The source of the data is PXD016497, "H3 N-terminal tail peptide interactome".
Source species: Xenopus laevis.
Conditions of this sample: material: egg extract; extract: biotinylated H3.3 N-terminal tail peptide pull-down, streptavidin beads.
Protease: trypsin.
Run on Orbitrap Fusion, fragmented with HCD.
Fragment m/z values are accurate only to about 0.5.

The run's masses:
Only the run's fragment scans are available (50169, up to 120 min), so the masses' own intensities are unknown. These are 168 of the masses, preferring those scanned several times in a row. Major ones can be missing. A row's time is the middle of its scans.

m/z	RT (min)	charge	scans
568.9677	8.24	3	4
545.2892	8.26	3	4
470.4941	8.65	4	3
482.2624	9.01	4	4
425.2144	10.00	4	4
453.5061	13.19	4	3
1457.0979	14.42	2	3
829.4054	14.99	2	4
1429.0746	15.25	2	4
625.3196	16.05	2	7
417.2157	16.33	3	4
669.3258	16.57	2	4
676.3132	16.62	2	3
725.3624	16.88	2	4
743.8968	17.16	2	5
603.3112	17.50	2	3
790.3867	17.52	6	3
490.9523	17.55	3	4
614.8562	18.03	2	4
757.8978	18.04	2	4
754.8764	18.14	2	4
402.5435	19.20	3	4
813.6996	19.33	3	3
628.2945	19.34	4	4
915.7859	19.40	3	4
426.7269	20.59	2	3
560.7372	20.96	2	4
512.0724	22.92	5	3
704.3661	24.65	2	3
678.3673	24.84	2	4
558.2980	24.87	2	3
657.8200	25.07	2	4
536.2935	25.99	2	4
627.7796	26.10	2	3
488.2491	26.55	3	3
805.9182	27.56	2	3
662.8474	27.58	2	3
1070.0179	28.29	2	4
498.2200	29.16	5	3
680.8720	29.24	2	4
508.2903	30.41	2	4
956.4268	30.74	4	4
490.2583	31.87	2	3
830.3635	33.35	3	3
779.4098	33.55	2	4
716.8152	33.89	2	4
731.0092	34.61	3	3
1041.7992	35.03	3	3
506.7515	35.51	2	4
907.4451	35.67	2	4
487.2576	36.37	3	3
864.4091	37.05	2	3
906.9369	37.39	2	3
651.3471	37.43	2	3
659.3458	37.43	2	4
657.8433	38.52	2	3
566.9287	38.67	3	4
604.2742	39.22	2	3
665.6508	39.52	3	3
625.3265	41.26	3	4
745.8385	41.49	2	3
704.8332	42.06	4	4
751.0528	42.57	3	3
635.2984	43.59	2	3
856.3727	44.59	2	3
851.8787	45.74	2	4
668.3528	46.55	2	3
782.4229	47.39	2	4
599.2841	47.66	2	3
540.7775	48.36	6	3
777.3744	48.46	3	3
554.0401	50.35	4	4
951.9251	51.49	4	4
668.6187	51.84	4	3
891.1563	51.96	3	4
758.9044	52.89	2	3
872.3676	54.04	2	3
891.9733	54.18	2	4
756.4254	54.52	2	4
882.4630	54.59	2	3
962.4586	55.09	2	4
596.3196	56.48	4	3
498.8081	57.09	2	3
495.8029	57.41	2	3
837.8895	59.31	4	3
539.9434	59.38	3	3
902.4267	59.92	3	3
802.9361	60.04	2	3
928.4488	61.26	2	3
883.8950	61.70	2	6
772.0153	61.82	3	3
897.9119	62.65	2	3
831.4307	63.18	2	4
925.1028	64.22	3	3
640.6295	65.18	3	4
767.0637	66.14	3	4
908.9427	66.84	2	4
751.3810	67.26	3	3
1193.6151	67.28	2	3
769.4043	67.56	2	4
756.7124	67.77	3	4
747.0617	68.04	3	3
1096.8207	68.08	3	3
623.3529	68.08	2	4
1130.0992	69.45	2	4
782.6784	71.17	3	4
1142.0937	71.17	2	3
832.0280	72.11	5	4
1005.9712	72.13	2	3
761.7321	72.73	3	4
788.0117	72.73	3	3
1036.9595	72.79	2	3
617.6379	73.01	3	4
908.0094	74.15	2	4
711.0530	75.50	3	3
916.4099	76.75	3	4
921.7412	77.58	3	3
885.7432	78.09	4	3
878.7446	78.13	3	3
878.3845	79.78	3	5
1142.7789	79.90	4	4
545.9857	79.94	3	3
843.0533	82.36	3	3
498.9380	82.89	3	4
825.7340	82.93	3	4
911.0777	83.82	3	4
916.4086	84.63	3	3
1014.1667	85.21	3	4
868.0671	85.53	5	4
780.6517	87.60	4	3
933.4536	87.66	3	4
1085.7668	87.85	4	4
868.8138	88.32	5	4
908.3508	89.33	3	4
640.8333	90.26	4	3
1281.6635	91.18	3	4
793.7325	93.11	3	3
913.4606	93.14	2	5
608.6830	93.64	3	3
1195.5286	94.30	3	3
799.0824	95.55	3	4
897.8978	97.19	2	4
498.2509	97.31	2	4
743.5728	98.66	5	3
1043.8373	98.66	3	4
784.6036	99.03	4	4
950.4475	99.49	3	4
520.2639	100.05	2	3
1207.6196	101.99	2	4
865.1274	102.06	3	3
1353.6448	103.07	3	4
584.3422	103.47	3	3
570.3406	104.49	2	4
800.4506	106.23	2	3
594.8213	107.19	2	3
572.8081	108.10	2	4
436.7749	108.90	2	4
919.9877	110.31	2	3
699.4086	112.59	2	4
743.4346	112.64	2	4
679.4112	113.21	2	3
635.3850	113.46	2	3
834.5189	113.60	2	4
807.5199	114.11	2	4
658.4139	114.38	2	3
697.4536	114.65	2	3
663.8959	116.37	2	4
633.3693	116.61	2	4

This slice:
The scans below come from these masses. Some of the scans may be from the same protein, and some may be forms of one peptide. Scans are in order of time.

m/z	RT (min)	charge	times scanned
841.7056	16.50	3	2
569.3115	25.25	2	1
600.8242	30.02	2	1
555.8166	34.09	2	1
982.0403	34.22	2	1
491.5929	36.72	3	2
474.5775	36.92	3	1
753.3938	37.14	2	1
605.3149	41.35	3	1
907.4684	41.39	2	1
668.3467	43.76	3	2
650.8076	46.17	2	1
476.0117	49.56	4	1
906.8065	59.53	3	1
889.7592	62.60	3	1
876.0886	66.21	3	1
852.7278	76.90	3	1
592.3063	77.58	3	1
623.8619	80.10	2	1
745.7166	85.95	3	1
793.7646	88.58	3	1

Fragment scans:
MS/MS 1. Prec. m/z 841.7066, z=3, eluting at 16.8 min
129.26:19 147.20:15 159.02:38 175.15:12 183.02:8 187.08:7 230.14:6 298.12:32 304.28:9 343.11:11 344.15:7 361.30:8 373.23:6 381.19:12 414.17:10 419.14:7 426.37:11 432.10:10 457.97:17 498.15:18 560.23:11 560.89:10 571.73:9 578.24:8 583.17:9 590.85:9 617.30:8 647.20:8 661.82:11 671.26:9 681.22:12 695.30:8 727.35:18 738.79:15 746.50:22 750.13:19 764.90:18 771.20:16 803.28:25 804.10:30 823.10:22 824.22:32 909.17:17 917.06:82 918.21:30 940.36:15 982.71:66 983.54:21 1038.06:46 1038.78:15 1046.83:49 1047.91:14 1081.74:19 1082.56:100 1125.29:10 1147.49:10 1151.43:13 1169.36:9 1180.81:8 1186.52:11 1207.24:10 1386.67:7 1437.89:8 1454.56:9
Ions assigned:
y2 +ER: 304.28
y3 +D: 419.14
y6 +NNR: 803.28
y13++: 746.50
y13+++: 498.15
y16++ +NIN: 917.06
y17++ +M: 982.71
y18++ +Q: 1046.83
b3 +SSW: 361.30
b4 +A: 432.10
b5 +Q: 560.23
b11++: 617.30
b13++ +NQ: 738.79
y5-H2O: 671.26
y12-H2O: 1386.67
b3-H2O: 343.11
b4-H2O: 414.17
b17-H2O++: 909.17
a2: 147.20
y1 or b2: 175.15
immonium W: 159.02
Sequence: SSWAQMNINSNNQSGTNNRDER
Match probability: 90%

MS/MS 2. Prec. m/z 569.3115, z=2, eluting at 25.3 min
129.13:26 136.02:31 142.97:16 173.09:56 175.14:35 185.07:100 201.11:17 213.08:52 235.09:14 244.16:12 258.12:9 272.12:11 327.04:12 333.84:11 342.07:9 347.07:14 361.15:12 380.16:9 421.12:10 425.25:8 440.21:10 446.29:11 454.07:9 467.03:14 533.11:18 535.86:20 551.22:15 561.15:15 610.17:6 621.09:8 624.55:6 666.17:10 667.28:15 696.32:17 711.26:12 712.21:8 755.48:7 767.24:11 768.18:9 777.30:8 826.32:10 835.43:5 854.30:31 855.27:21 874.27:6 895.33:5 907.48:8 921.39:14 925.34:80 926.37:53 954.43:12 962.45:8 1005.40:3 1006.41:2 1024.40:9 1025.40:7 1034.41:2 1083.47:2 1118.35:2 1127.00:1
Ions assigned:
y3 +AEK: 347.07
y4 +V: 446.29
y5 +S: 533.11
y6 +Y: 696.32
y7 +A: 767.24
y8 +S: 854.30
y9 +A: 925.34
y10 +V: 1024.40
b2 +LV: 213.08
y9-H2O: 907.48
a2: 185.07
y2-H2O or y5-H2O++: 258.12
immonium Y: 136.02
y8 iso1: 855.27
y9 iso1: 926.37
y10 iso1: 1025.40
Sequence: LVASAYSVAEK
Match probability: 99%

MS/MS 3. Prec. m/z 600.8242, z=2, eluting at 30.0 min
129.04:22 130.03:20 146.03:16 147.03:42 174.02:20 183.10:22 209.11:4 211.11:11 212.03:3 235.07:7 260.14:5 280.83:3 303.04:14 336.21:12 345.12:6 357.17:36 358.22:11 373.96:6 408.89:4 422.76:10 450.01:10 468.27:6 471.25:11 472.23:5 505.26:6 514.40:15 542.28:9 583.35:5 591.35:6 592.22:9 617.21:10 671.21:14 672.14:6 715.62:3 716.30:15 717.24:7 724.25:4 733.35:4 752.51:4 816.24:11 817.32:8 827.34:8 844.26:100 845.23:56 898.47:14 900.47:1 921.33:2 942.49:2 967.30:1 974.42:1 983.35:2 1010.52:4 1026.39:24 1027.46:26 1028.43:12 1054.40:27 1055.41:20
Ions assigned:
y1 +K: 147.03
y2 +I: 260.14
y3 +P: 357.17
y8: 898.47
y8++: 450.01
y9 +E: 1027.46
y9++: 514.40
b1 +(+42.01)-M: 174.02
b2 +E: 303.04
b3 +A: 373.96
b5 +SR: 617.21
b6 +V: 716.30
b7 +Q: 844.26
b7++: 422.76
b8++ +P: 471.25
b9 +I: 1054.40
y1-H2O: 129.04
y4-NH3: 468.27
y9-NH3: 1010.52
y9-H2O++: 505.26
a1: 146.03
b7-NH3 or y7: 827.34
y3 iso1: 358.22
b6 iso1: 717.24
b7 iso1: 845.23
y9 iso1: 1028.43
b9 iso1: 1055.41
Sequence: (+42.01)-MEASRVQPIK
Match probability: 99%

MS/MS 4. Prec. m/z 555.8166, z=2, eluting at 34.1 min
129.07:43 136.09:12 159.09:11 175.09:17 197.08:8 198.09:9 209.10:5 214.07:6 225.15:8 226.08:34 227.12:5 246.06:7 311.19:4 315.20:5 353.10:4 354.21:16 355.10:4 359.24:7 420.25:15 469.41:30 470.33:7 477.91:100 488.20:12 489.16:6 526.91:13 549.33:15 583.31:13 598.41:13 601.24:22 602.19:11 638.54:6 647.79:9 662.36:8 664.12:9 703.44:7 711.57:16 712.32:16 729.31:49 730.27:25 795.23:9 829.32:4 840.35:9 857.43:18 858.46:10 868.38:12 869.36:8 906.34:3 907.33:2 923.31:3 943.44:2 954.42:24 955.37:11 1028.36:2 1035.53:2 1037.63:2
Ions assigned:
y1 +R: 175.09
y2 +A: 246.06
y3 +L: 359.24
y4 +E: 488.20
y5 +I: 601.24
y6 +Q: 729.31
y7 +Q: 857.43
y8 +P: 954.42
y8++: 477.91
y5-H2O: 583.31
y7-NH3: 840.35
y7-H2O++: 420.25
y9-H2O: 1035.53
a2: 129.07
a3: 226.08
a4: 354.21
y5 iso1: 602.19
y6 iso1: 730.27
y7 iso1: 858.46
y8 iso1: 955.37
Sequence: GVPQQIELAR
Match probability: 99%

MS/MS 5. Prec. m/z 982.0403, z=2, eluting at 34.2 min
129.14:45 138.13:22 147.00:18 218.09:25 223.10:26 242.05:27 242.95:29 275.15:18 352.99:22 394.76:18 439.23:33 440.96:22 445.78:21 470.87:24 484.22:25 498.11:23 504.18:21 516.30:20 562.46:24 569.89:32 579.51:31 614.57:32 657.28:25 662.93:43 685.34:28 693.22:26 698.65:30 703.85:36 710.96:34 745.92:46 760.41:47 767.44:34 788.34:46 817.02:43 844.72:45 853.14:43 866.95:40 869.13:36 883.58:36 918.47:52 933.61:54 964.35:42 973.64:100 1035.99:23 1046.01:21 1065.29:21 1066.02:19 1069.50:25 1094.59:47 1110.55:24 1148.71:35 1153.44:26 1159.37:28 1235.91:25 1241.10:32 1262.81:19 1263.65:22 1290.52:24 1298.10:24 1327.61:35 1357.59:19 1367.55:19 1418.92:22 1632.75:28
Ions assigned:
y1 +K: 147.00
y2 +A: 218.09
y8: 869.13
y10 +IQ: 1110.55
b2 +LQ: 242.05
b4 +QN: 484.22
b7 +LQQ: 853.14
b9 +IQ: 1094.59
b13++: 767.44
b14 +V: 1632.75
b14++: 817.02
b3-NH3: 352.99
a11: 1290.52
p-NH3++: 973.64
Sequence: LQQNLQQIQHSTNVLAK
Match probability: 98%

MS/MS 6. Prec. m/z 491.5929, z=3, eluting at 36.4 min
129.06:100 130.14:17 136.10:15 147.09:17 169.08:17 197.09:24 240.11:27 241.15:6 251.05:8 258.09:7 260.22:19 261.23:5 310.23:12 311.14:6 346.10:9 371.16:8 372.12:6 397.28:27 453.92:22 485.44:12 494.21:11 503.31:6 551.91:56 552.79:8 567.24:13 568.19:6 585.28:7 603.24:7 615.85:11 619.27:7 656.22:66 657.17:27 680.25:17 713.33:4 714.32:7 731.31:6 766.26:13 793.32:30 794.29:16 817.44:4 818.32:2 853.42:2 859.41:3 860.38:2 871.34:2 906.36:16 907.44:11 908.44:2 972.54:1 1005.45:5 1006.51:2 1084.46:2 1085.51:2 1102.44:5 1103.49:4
Ions assigned:
y3 +NGR: 346.10
y5 +YF: 656.22
y6 +H: 793.32
y6++: 397.28
y7 +L: 906.36
y8 +V: 1005.45
y8++: 503.31
y9 +P: 1102.44
y9++: 551.91
y10++ +K: 615.85
b3 +(+42.01)-AEK: 371.16
b5 +PV: 567.24
b7 +LH: 817.44
y7++ or y11+++: 453.92
b6 or y11++: 680.25
p-H2O+++: 485.44
immonium Y: 136.10
b5 iso1: 568.19
y5 iso1: 657.17
y6 iso1: 794.29
b7 iso1: 818.32
y7 iso1: 907.44
y8 iso1: 1006.51
y9 iso1: 1103.49
Sequence: (+42.01)-AEKPVLHYFNGR
Match probability: 99%

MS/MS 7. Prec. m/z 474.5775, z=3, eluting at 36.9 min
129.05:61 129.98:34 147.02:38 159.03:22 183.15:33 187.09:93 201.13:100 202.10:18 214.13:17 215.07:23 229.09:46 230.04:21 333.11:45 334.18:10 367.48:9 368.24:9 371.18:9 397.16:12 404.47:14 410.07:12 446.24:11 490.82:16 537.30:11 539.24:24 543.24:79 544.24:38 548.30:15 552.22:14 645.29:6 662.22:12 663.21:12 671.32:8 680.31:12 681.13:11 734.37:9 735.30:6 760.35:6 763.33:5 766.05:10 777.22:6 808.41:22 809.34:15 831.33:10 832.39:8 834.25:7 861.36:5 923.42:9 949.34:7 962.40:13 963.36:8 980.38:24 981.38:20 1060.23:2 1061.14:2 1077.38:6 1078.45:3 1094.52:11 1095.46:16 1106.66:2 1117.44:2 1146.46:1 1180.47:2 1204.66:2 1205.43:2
Ions assigned:
y1 +K: 147.02
y2 +W: 333.11
y3 +L: 446.24
y4 +P: 543.24
y5 +H: 680.31
y7 +GA: 808.41
y7++: 404.47
y8 +D: 923.42
y9 +G: 980.38
y9++: 490.82
y10 +N: 1094.52
b2 +ID: 229.09
b7: 671.32
y1-H2O: 129.05
y5-H2O: 662.22
y6-NH3: 734.37
y9-H2O: 962.40
y10-NH3: 1077.38
b9-H2O: 861.36
a2: 201.13
y10-NH3++ or y10-H2O++: 539.24
immonium W: 159.03
y4 iso1: 544.24
y7 iso1: 809.34
y10-NH3 iso1: 1078.45
Sequence: IDVNGDGAHPLWK
Match probability: 99%

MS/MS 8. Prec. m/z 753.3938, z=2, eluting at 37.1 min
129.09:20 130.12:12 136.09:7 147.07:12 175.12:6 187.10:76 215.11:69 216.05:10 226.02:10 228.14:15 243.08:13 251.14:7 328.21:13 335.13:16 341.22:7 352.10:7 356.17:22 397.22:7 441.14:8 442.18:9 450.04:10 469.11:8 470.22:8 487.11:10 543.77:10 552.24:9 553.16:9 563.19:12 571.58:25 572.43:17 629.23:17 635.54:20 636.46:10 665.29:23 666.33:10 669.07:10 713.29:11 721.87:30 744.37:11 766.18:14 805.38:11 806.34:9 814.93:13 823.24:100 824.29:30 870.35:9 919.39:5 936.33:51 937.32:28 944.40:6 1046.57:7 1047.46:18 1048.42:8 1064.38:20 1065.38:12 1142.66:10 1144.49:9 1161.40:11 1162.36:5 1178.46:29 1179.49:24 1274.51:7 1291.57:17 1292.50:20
Ions assigned:
y1 +K: 147.07
y3 +ST: 335.13
y4 +D: 450.04
y7 +TSQ: 766.18
y8 +G: 823.24
y9 +L: 936.33
y9++: 469.11
y10 +Q: 1064.38
y11 +N: 1178.46
y12 +L: 1291.57
b2 +TL: 215.11
b3 +L: 328.21
b4 +N: 442.18
y1-H2O: 129.09
y9-NH3: 919.39
y10-H2O: 1046.57
y12-NH3: 1274.51
b5-H2O: 552.24
b5-NH3: 553.16
a2: 187.10
b6-H2O or y6: 665.29
p-H2O++: 744.37
y8 iso1: 824.29
y9 iso1: 937.32
y10 iso1: 1065.38
y11 iso1: 1179.49
Sequence: TLLNQLGTSQDSTK
Match probability: 99%

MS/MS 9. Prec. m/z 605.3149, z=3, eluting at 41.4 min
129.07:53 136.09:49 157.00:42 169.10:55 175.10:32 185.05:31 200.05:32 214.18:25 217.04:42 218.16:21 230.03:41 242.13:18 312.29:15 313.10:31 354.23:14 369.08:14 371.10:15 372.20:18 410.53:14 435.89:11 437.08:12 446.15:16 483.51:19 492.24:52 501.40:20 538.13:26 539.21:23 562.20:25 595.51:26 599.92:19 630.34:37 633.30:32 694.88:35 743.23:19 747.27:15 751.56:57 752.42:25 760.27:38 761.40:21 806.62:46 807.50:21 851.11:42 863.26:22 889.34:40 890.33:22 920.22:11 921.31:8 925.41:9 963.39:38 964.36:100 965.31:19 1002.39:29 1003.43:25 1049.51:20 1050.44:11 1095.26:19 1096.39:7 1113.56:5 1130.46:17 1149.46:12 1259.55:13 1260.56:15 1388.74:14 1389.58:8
Ions assigned:
y1 +R: 175.10
y6: 760.27
y7 +E: 889.34
y8 +L: 1002.39
y9 +Q: 1130.46
y10 +E: 1259.55
y10++: 630.34
y11++ +E: 694.88
y12++ +L: 751.56
y14++ +AQ: 851.11
b2 +IA: 185.05
b3 +Q: 313.10
b8: 925.41
y9-NH3: 1113.56
y1-H2O or a2: 157.00
y12+++ or y8++: 501.40
b5-NH3 or y13-H2O+++: 538.13
b13-NH3++ or b13-H2O++: 747.27
y6 iso1: 761.40
y7 iso1: 890.33
Sequence: IAQLEEQLEQEAKER
Match probability: 99%

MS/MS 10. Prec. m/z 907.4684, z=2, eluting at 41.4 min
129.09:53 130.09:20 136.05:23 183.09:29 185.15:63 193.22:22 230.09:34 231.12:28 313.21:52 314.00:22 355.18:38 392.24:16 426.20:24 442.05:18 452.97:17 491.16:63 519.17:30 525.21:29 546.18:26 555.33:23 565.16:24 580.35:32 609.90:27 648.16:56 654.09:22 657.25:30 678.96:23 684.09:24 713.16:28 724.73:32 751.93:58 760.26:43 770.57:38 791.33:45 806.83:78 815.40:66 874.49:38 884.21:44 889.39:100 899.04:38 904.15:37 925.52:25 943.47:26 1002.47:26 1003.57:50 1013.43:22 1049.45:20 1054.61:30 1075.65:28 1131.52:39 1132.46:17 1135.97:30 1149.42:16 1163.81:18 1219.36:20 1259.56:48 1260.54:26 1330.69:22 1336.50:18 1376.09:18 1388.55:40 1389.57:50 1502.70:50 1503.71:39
The same neutral mass as scan 9, at another charge and at about the same time. The peaks in common include scan 9's b2, b3, b8, y6, y7, y8 and y10.
Ions assigned:
y6: 760.26
y7 +E: 889.39
y8 +L: 1002.47
y10 +EQ: 1259.56
y11 +E: 1388.55
y13++ +QL: 815.40
b2 +IA: 185.15
b3 +Q: 313.21
b4 +L: 426.20
b5 +E: 555.33
b6 +E: 684.09
b8 +QL: 925.52
b9 +E: 1054.61
y10 iso1: 1260.54
Sequence: IAQLEEQLEQEAKER
Match probability: 99%

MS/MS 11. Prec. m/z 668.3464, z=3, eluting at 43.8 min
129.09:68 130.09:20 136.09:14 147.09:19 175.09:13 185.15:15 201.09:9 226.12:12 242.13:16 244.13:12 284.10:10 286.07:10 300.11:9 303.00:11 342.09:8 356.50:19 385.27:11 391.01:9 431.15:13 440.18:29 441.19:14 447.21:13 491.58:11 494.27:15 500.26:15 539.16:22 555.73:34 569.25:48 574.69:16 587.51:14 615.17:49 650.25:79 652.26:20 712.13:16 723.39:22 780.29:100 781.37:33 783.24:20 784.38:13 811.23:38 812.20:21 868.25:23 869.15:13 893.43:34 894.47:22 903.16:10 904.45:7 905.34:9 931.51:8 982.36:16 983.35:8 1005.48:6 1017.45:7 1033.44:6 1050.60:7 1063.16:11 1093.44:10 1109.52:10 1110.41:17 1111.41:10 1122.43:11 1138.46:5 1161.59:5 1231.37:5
Ions assigned:
y1 +R: 175.09
y2 +Q: 303.00
y3 +H: 440.18
y4 +V: 539.16
y5 +L: 652.26
y6 +A: 723.39
y7 +G: 780.29
y8 +L: 893.43
y8++: 447.21
y12+++: 431.15
b4: 500.26
b5 +D: 615.17
b6 +P: 712.13
b6++: 356.50
b7 +V: 811.23
b8 +G: 868.25
b9 +N: 982.36
b9++: 491.58
b10 +Q: 1110.41
b10++: 555.73
y2-NH3: 286.07
a1: 129.09
a2: 226.12
a7: 783.24
y7 iso1: 781.37
b7 iso1: 812.20
b8 iso1: 869.15
y8 iso1: 894.47
b9 iso1: 983.35
b10 iso1: 1111.41
Sequence: RPMDDPVGNQLGALVHQR
Match probability: 99%

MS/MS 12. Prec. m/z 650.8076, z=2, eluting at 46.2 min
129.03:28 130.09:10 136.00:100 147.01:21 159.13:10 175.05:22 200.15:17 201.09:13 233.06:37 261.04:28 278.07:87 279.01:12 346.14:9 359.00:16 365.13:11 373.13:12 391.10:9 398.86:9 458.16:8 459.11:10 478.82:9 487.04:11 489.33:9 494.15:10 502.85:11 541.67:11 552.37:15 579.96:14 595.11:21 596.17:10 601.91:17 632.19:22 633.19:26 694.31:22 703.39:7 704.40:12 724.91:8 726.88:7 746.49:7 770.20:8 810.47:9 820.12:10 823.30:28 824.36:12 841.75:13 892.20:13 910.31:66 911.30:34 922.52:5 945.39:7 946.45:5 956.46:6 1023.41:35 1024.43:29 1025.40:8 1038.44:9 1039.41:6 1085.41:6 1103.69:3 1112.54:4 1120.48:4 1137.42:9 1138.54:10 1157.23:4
Ions assigned:
y1 +K: 147.01
y3 +SM: 365.13
y4 +E: 494.15
y5 +T: 595.11
y6 +V: 694.31
y7 +E: 823.30
y8 +S: 910.31
y9 +L: 1023.41
y10 +N: 1137.42
b3 +YNL: 391.10
y1-H2O: 129.03
y10-NH3: 1120.48
b3-H2O: 373.13
b2-NH3 or y2-NH3: 261.04
y2 or b2: 278.07
y5 iso1: 596.17
y7 iso1: 824.36
y8 iso1: 911.30
y9 iso1: 1024.43
Sequence: YNLSEVTESMK
Match probability: 99%

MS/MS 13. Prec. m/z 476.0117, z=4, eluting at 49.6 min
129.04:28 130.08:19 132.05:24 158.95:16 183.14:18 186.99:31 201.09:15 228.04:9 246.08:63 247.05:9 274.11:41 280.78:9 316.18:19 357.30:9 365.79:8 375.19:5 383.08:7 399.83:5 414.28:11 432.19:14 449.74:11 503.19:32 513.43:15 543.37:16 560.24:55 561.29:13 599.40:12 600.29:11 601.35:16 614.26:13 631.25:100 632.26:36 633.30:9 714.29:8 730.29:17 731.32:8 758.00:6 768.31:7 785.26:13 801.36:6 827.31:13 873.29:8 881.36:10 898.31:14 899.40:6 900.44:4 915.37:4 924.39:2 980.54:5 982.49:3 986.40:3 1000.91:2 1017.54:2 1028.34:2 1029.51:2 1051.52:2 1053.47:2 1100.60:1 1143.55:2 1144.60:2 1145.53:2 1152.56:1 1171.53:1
Ions assigned:
y4: 503.19
y5 +G: 560.24
y5++: 280.78
y6 +A: 631.25
y6++: 316.18
y7++ +V: 365.79
y8 +A: 801.36
y9 +N: 915.37
y11 +DI: 1143.55
y14++ +NEK: 758.00
y15+++ +I: 543.37
b2 +SW: 274.11
b7: 873.29
b8 +I: 986.40
b10 +NA: 1171.53
y1-H2O: 129.04
y6-NH3: 614.26
a2: 246.08
y7 or a6: 730.29
y16-H2O++ or y9-NH3: 898.31
immonium W: 158.95
y5 iso1: 561.29
y6 iso1: 632.26
y11 iso1: 1144.60
Sequence: SWINEKDINAVAGSLRK
Match probability: 99%

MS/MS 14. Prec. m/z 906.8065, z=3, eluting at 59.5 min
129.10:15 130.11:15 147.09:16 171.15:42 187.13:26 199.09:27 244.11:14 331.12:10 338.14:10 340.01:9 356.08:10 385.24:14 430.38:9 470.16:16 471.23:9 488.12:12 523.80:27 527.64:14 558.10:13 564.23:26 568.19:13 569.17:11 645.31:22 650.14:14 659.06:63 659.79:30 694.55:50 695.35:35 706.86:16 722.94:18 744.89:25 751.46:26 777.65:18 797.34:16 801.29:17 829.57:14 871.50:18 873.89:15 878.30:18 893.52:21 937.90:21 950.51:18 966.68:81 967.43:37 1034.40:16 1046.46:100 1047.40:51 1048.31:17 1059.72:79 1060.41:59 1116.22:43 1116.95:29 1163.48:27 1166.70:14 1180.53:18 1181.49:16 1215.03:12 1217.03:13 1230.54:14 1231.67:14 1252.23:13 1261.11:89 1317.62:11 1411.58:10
Ions assigned:
y1 +K: 147.09
y3 +AI: 331.12
y4 +V: 430.38
y12++: 659.06
y13++ +K: 722.94
y17++: 937.90
y18++ +G: 966.68
y19++ +W: 1059.72
y19+++: 706.86
y20++ +L: 1116.22
y21++ +T: 1166.70
y22++ +T: 1217.03
y23++ +S: 1261.11
b2 +VV: 199.09
b5 +STT: 488.12
b23++: 1230.54
y1-H2O: 129.10
y8-NH3: 893.52
b5-H2O: 470.16
a2: 171.15
y16++ or y24+++: 873.89
Sequence: VVSTTLWGEDADKFDGSRQPVVAIK
Match probability: 99%

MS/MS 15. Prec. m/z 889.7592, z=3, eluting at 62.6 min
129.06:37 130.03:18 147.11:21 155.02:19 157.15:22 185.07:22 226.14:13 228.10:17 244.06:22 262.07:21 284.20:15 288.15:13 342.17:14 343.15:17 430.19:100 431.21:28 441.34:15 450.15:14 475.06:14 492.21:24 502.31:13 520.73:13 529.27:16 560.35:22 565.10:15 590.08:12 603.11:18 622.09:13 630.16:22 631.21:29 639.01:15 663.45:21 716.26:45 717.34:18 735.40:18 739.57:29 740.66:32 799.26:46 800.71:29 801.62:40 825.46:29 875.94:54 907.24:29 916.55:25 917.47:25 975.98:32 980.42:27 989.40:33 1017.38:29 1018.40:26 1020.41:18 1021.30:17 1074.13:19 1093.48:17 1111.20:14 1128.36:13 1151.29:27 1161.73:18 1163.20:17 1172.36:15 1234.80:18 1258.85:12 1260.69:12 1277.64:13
Ions assigned:
y1 +K: 147.11
y2 +D: 262.07
y4 +PA: 430.19
y5 +V: 529.27
y8 +NYT: 907.24
y9 +I: 1020.41
y11 +QE: 1277.64
y15++: 825.46
y16++ +T: 875.94
y18++ +LS: 975.98
b2 +SR: 244.06
b6: 716.26
b8 +LS: 916.55
b9 +T: 1017.38
b23++: 1260.69
y1-H2O: 129.06
b2-H2O: 226.14
a9: 989.40
y6 or b12++: 630.16
y4 iso1: 431.21
b6 iso1: 717.34
Sequence: SRGDWNLSTPGSMQEINYTVPADK at M+1
Match probability: 99%

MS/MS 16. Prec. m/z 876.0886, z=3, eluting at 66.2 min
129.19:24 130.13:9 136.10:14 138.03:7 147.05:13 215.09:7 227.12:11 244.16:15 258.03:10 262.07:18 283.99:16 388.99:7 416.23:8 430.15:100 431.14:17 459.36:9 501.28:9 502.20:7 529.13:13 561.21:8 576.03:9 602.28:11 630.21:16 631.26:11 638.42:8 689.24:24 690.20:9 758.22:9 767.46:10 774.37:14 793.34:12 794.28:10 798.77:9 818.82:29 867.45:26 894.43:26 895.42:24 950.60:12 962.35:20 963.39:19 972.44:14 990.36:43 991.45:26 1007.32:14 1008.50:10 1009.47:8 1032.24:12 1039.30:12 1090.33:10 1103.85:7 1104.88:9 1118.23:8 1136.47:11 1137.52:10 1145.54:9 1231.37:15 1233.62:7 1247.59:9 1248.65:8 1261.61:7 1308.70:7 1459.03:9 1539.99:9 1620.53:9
Ions assigned:
y1 +K: 147.05
y2 +D: 262.07
y4 +PA: 430.15
y5 +V: 529.13
y6 +T: 630.21
y7 +Y: 793.34
y8 +T: 894.43
y9 +I: 1007.32
y10 +E: 1136.47
y15++: 818.82
b2 +SR: 244.16
b4 +GD: 416.23
b5 +W: 602.28
b6 +S: 689.24
b9 +IST: 990.36
y11-NH3: 1247.59
b2-NH3: 227.12
b3-NH3: 283.99
b9-H2O: 972.44
a7: 774.37
b12 or b23-H2O++: 1231.37
immonium Y: 136.10
y4 iso1: 431.14
b6 iso1: 690.20
b9 iso1: 991.45
y9 iso1: 1008.50
y11-NH3 iso1: 1248.65
Sequence: SRGDWSISTPGSMQEITYTVPADK
Match probability: 99%

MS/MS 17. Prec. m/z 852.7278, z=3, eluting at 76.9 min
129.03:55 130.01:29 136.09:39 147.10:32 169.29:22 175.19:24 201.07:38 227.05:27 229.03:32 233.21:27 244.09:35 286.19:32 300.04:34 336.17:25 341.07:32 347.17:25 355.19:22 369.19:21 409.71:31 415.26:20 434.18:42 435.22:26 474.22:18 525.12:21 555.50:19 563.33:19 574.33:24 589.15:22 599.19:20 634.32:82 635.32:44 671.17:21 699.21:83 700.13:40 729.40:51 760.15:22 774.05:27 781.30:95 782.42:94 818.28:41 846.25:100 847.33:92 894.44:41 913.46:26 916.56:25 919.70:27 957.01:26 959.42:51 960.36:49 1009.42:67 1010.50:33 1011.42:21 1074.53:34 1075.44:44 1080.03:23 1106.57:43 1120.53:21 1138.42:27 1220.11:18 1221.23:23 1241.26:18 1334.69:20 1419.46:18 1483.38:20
Ions assigned:
y1 +K: 147.10
y3 +TV: 347.17
y4 +S: 434.18
y5 +E: 563.33
y6 +A: 634.32
y7 +F: 781.30
y8 +L: 894.44
y9 +D: 1009.42
b2 +ER: 286.19
b3 +E: 415.26
b6 +NGL: 699.21
b7 +F: 846.25
b8 +L: 959.42
b9 +D: 1074.53
b12 +DDD: 1419.46
y1-H2O: 129.03
y10-NH3: 1120.53
y6 iso1: 635.32
b6 iso1: 700.13
y9 iso1: 1010.50
Sequence: ERENGLFLDDDDQDLFAESTVK
Match probability: 99%

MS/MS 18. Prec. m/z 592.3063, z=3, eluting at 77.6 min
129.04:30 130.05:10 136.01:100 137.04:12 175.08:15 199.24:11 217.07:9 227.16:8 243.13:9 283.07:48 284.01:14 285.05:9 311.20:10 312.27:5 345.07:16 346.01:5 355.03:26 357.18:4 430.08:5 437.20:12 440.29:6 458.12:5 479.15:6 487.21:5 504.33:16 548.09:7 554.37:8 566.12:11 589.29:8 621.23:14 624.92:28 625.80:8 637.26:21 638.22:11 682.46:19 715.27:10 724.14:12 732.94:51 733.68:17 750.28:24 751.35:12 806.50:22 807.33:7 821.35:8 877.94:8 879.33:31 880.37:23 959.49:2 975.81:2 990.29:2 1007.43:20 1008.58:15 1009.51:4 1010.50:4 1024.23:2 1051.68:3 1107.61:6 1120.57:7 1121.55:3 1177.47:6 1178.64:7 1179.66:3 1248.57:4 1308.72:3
Ions assigned:
y1 +R: 175.08
y3 +YV: 437.20
y4 +E: 566.12
y5 +A: 637.26
y6 +L: 750.28
y7 +E: 879.33
y8 +K: 1007.43
y9 +L: 1120.57
y10 +G: 1177.47
y10++: 589.29
y11 +A: 1248.57
y11++: 624.92
y12++ +D: 682.46
y13++ +T: 732.94
y14++ +F: 806.50
b2 +YF: 311.20
a2: 283.07
y8++ or b9-H2O++: 504.33
immonium Y: 136.01
y5 iso1: 638.22
y8 iso1: 1008.58
y9 iso1: 1121.55
Sequence: YFTDAGLKELAEYVR
Match probability: 99%

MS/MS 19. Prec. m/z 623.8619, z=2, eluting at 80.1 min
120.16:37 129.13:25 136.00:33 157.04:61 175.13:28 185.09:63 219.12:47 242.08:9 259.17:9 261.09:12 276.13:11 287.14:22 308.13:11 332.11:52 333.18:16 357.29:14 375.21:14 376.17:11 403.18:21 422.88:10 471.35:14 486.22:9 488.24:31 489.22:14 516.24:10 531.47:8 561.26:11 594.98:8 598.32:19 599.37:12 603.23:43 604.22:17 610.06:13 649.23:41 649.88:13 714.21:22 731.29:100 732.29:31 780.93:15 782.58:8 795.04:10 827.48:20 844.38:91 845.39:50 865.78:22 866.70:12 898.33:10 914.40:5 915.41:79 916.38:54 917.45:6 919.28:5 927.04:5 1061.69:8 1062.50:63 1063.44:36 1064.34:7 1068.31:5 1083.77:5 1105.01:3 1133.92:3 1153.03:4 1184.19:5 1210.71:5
Ions assigned:
y1 +R: 175.13
y2 +T: 276.13
y3 +V: 375.21
y4 +I: 488.24
y5 +D: 603.23
y6 +Q: 731.29
y7 +L: 844.38
y7++: 422.88
y8 +A: 915.41
y9 +F: 1062.50
b2 +AL: 185.09
b3 +F: 332.11
b4 +A: 403.18
b5 +L: 516.24
y6-NH3: 714.21
y8-NH3: 898.33
a2 or y1-H2O: 157.04
immonium F: 120.16
y4 iso1: 489.22
y5 iso1: 604.22
y6 iso1: 732.29
y7 iso1: 845.39
y8 iso1: 916.38
y9 iso1: 1063.44
Sequence: ALFALQDIVTR
Match probability: 99%

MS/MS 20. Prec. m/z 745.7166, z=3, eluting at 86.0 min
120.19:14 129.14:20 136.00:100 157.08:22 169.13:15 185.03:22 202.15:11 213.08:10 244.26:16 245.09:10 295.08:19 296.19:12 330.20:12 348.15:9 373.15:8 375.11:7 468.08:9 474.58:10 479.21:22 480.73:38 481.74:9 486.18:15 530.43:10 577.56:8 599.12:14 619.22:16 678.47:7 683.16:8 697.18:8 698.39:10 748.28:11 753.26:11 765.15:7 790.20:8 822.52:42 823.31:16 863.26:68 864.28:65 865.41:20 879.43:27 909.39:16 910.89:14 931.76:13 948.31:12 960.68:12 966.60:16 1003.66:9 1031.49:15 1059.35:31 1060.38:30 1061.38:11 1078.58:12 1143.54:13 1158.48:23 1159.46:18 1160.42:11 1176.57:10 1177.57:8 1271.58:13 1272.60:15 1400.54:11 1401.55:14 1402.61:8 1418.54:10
Ions assigned:
y2 +YL: 295.08
y4 +PS: 479.21
y10: 1176.57
y17++: 966.60
b5: 619.22
b6 +E: 748.28
b6++: 375.11
b7 +D: 863.26
b8++ +P: 480.73
b9 +V: 1059.35
b10 +V: 1158.48
b11 +I: 1271.58
b12 +E: 1400.54
b13++ +K: 765.15
b14++ +D: 822.52
b15++ +L: 879.43
b3-H2O: 373.15
b9++ or y9-H2O++: 530.43
immonium Y: 136.00
b10 iso1: 1159.46
y10 iso1: 1177.57
Sequence: RFSPMEDPVVIEKDLPSYL
Match probability: 99%

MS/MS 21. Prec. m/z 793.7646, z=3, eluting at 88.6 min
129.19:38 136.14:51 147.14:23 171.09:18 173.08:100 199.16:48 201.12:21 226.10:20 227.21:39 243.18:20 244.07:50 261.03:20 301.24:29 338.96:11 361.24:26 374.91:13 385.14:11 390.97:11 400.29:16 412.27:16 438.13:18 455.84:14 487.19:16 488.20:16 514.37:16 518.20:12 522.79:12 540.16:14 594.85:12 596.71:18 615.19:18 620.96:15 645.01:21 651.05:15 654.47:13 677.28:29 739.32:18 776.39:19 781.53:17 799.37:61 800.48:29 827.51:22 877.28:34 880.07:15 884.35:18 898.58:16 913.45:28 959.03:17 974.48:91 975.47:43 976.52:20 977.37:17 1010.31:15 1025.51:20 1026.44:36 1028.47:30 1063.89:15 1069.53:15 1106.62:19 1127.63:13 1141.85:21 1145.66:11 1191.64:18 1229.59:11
Ions assigned:
y1 +K: 147.14
y2 +N: 261.03
y5 +GLS: 518.20
y9: 898.58
y12 +GAT: 1127.63
y14++ +PE: 677.28
b2 +LL: 227.21
b8: 913.45
b9 +L: 1026.44
y1-H2O: 129.19
y2-H2O: 243.18
y2-NH3: 244.07
b10-NH3: 1106.62
a2: 199.16
y8++ or b7++: 400.29
y8 or b7: 799.37
Sequence: LLLNEDTNLPEGATVPALGLSNK
Match probability: 90%

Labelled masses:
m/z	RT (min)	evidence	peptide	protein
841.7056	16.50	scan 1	SSWAQMNINSNNQSGTNNRDER	pcm1
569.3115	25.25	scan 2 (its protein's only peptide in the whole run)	LVASAYSVAEK	3'(2'),5'-bisphosphate nucleotidase 1 (A0A974CU04) (rests on one peptide)
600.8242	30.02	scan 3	(+42.01)-MEASRVQPIK	rps28.L
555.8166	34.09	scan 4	GVPQQIELAR	fubp3.L
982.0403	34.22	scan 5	LQQNLQQIQHSTNVLAK	t-SNARE coiled-coil homology domain-containing protein (A0A974HY59)
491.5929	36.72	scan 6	(+42.01)-AEKPVLHYFNGR	gsta1.L
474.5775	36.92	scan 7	IDVNGDGAHPLWK	gpx4.S
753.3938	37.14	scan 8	TLLNQLGTSQDSTK	t-SNARE coiled-coil homology domain-containing protein (A0A974HY59)
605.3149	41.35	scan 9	IAQLEEQLEQEAKER	myh10.S
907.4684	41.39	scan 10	IAQLEEQLEQEAKER	myh10.S
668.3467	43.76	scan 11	RPMDDPVGNQLGALVHQR	fubp3.L
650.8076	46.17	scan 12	YNLSEVTESMK	ecd.S
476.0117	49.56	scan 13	SWINEKDINAVAGSLRK	bzw1
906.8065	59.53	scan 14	VVSTTLWGEDADKFDGSRQPVVAIK	rpa1
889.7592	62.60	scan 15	SRGDWNLSTPGSMQEINYTVPADK at M+1	a variant or close relative of fubp3.L
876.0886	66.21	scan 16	SRGDWSISTPGSMQEITYTVPADK	fubp3.L
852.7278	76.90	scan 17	ERENGLFLDDDDQDLFAESTVK	Sorting nexin-1 (A0A974HTC3)
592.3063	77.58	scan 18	YFTDAGLKELAEYVR	a variant or close relative of bzw1
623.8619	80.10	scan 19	ALFALQDIVTR	pcm1
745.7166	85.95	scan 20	RFSPMEDPVVIEKDLPSYL	a variant or close relative of gpx4.S
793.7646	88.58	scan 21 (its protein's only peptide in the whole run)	LLLNEDTNLPEGATVPALGLSNK	Elongator complex protein 2 (A0A974HDX1) (rests on one peptide)

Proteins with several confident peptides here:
- Scans 1 and 19: 2 peptides of Pericentriolar material 1 protein (pcm1, Q9PVV4). These scans cover residues 592-613 and 1454-1464 of its 2031 residues.
- Scans 4, 11, 15 and 16: 4 peptides of Far upstream element-binding protein 3 (fubp3.L, A0A8J1LFS0) or of its close relatives.
- Scans 5 and 8: 2 peptides of t-SNARE coiled-coil homology domain-containing protein (XELAEV_18012492mg, A0A974HY59). These scans cover residues 37-67 of its 270 residues.
- Scans 7 and 20: 2 peptides of Glutathione peroxidase (gpx4.S, A0A8J0QEN5) or of its close relatives.
- Scans 13 and 18: 2 peptides of eIF5-mimic protein 2 (bzw1, Q8AVM7) or of its close relatives.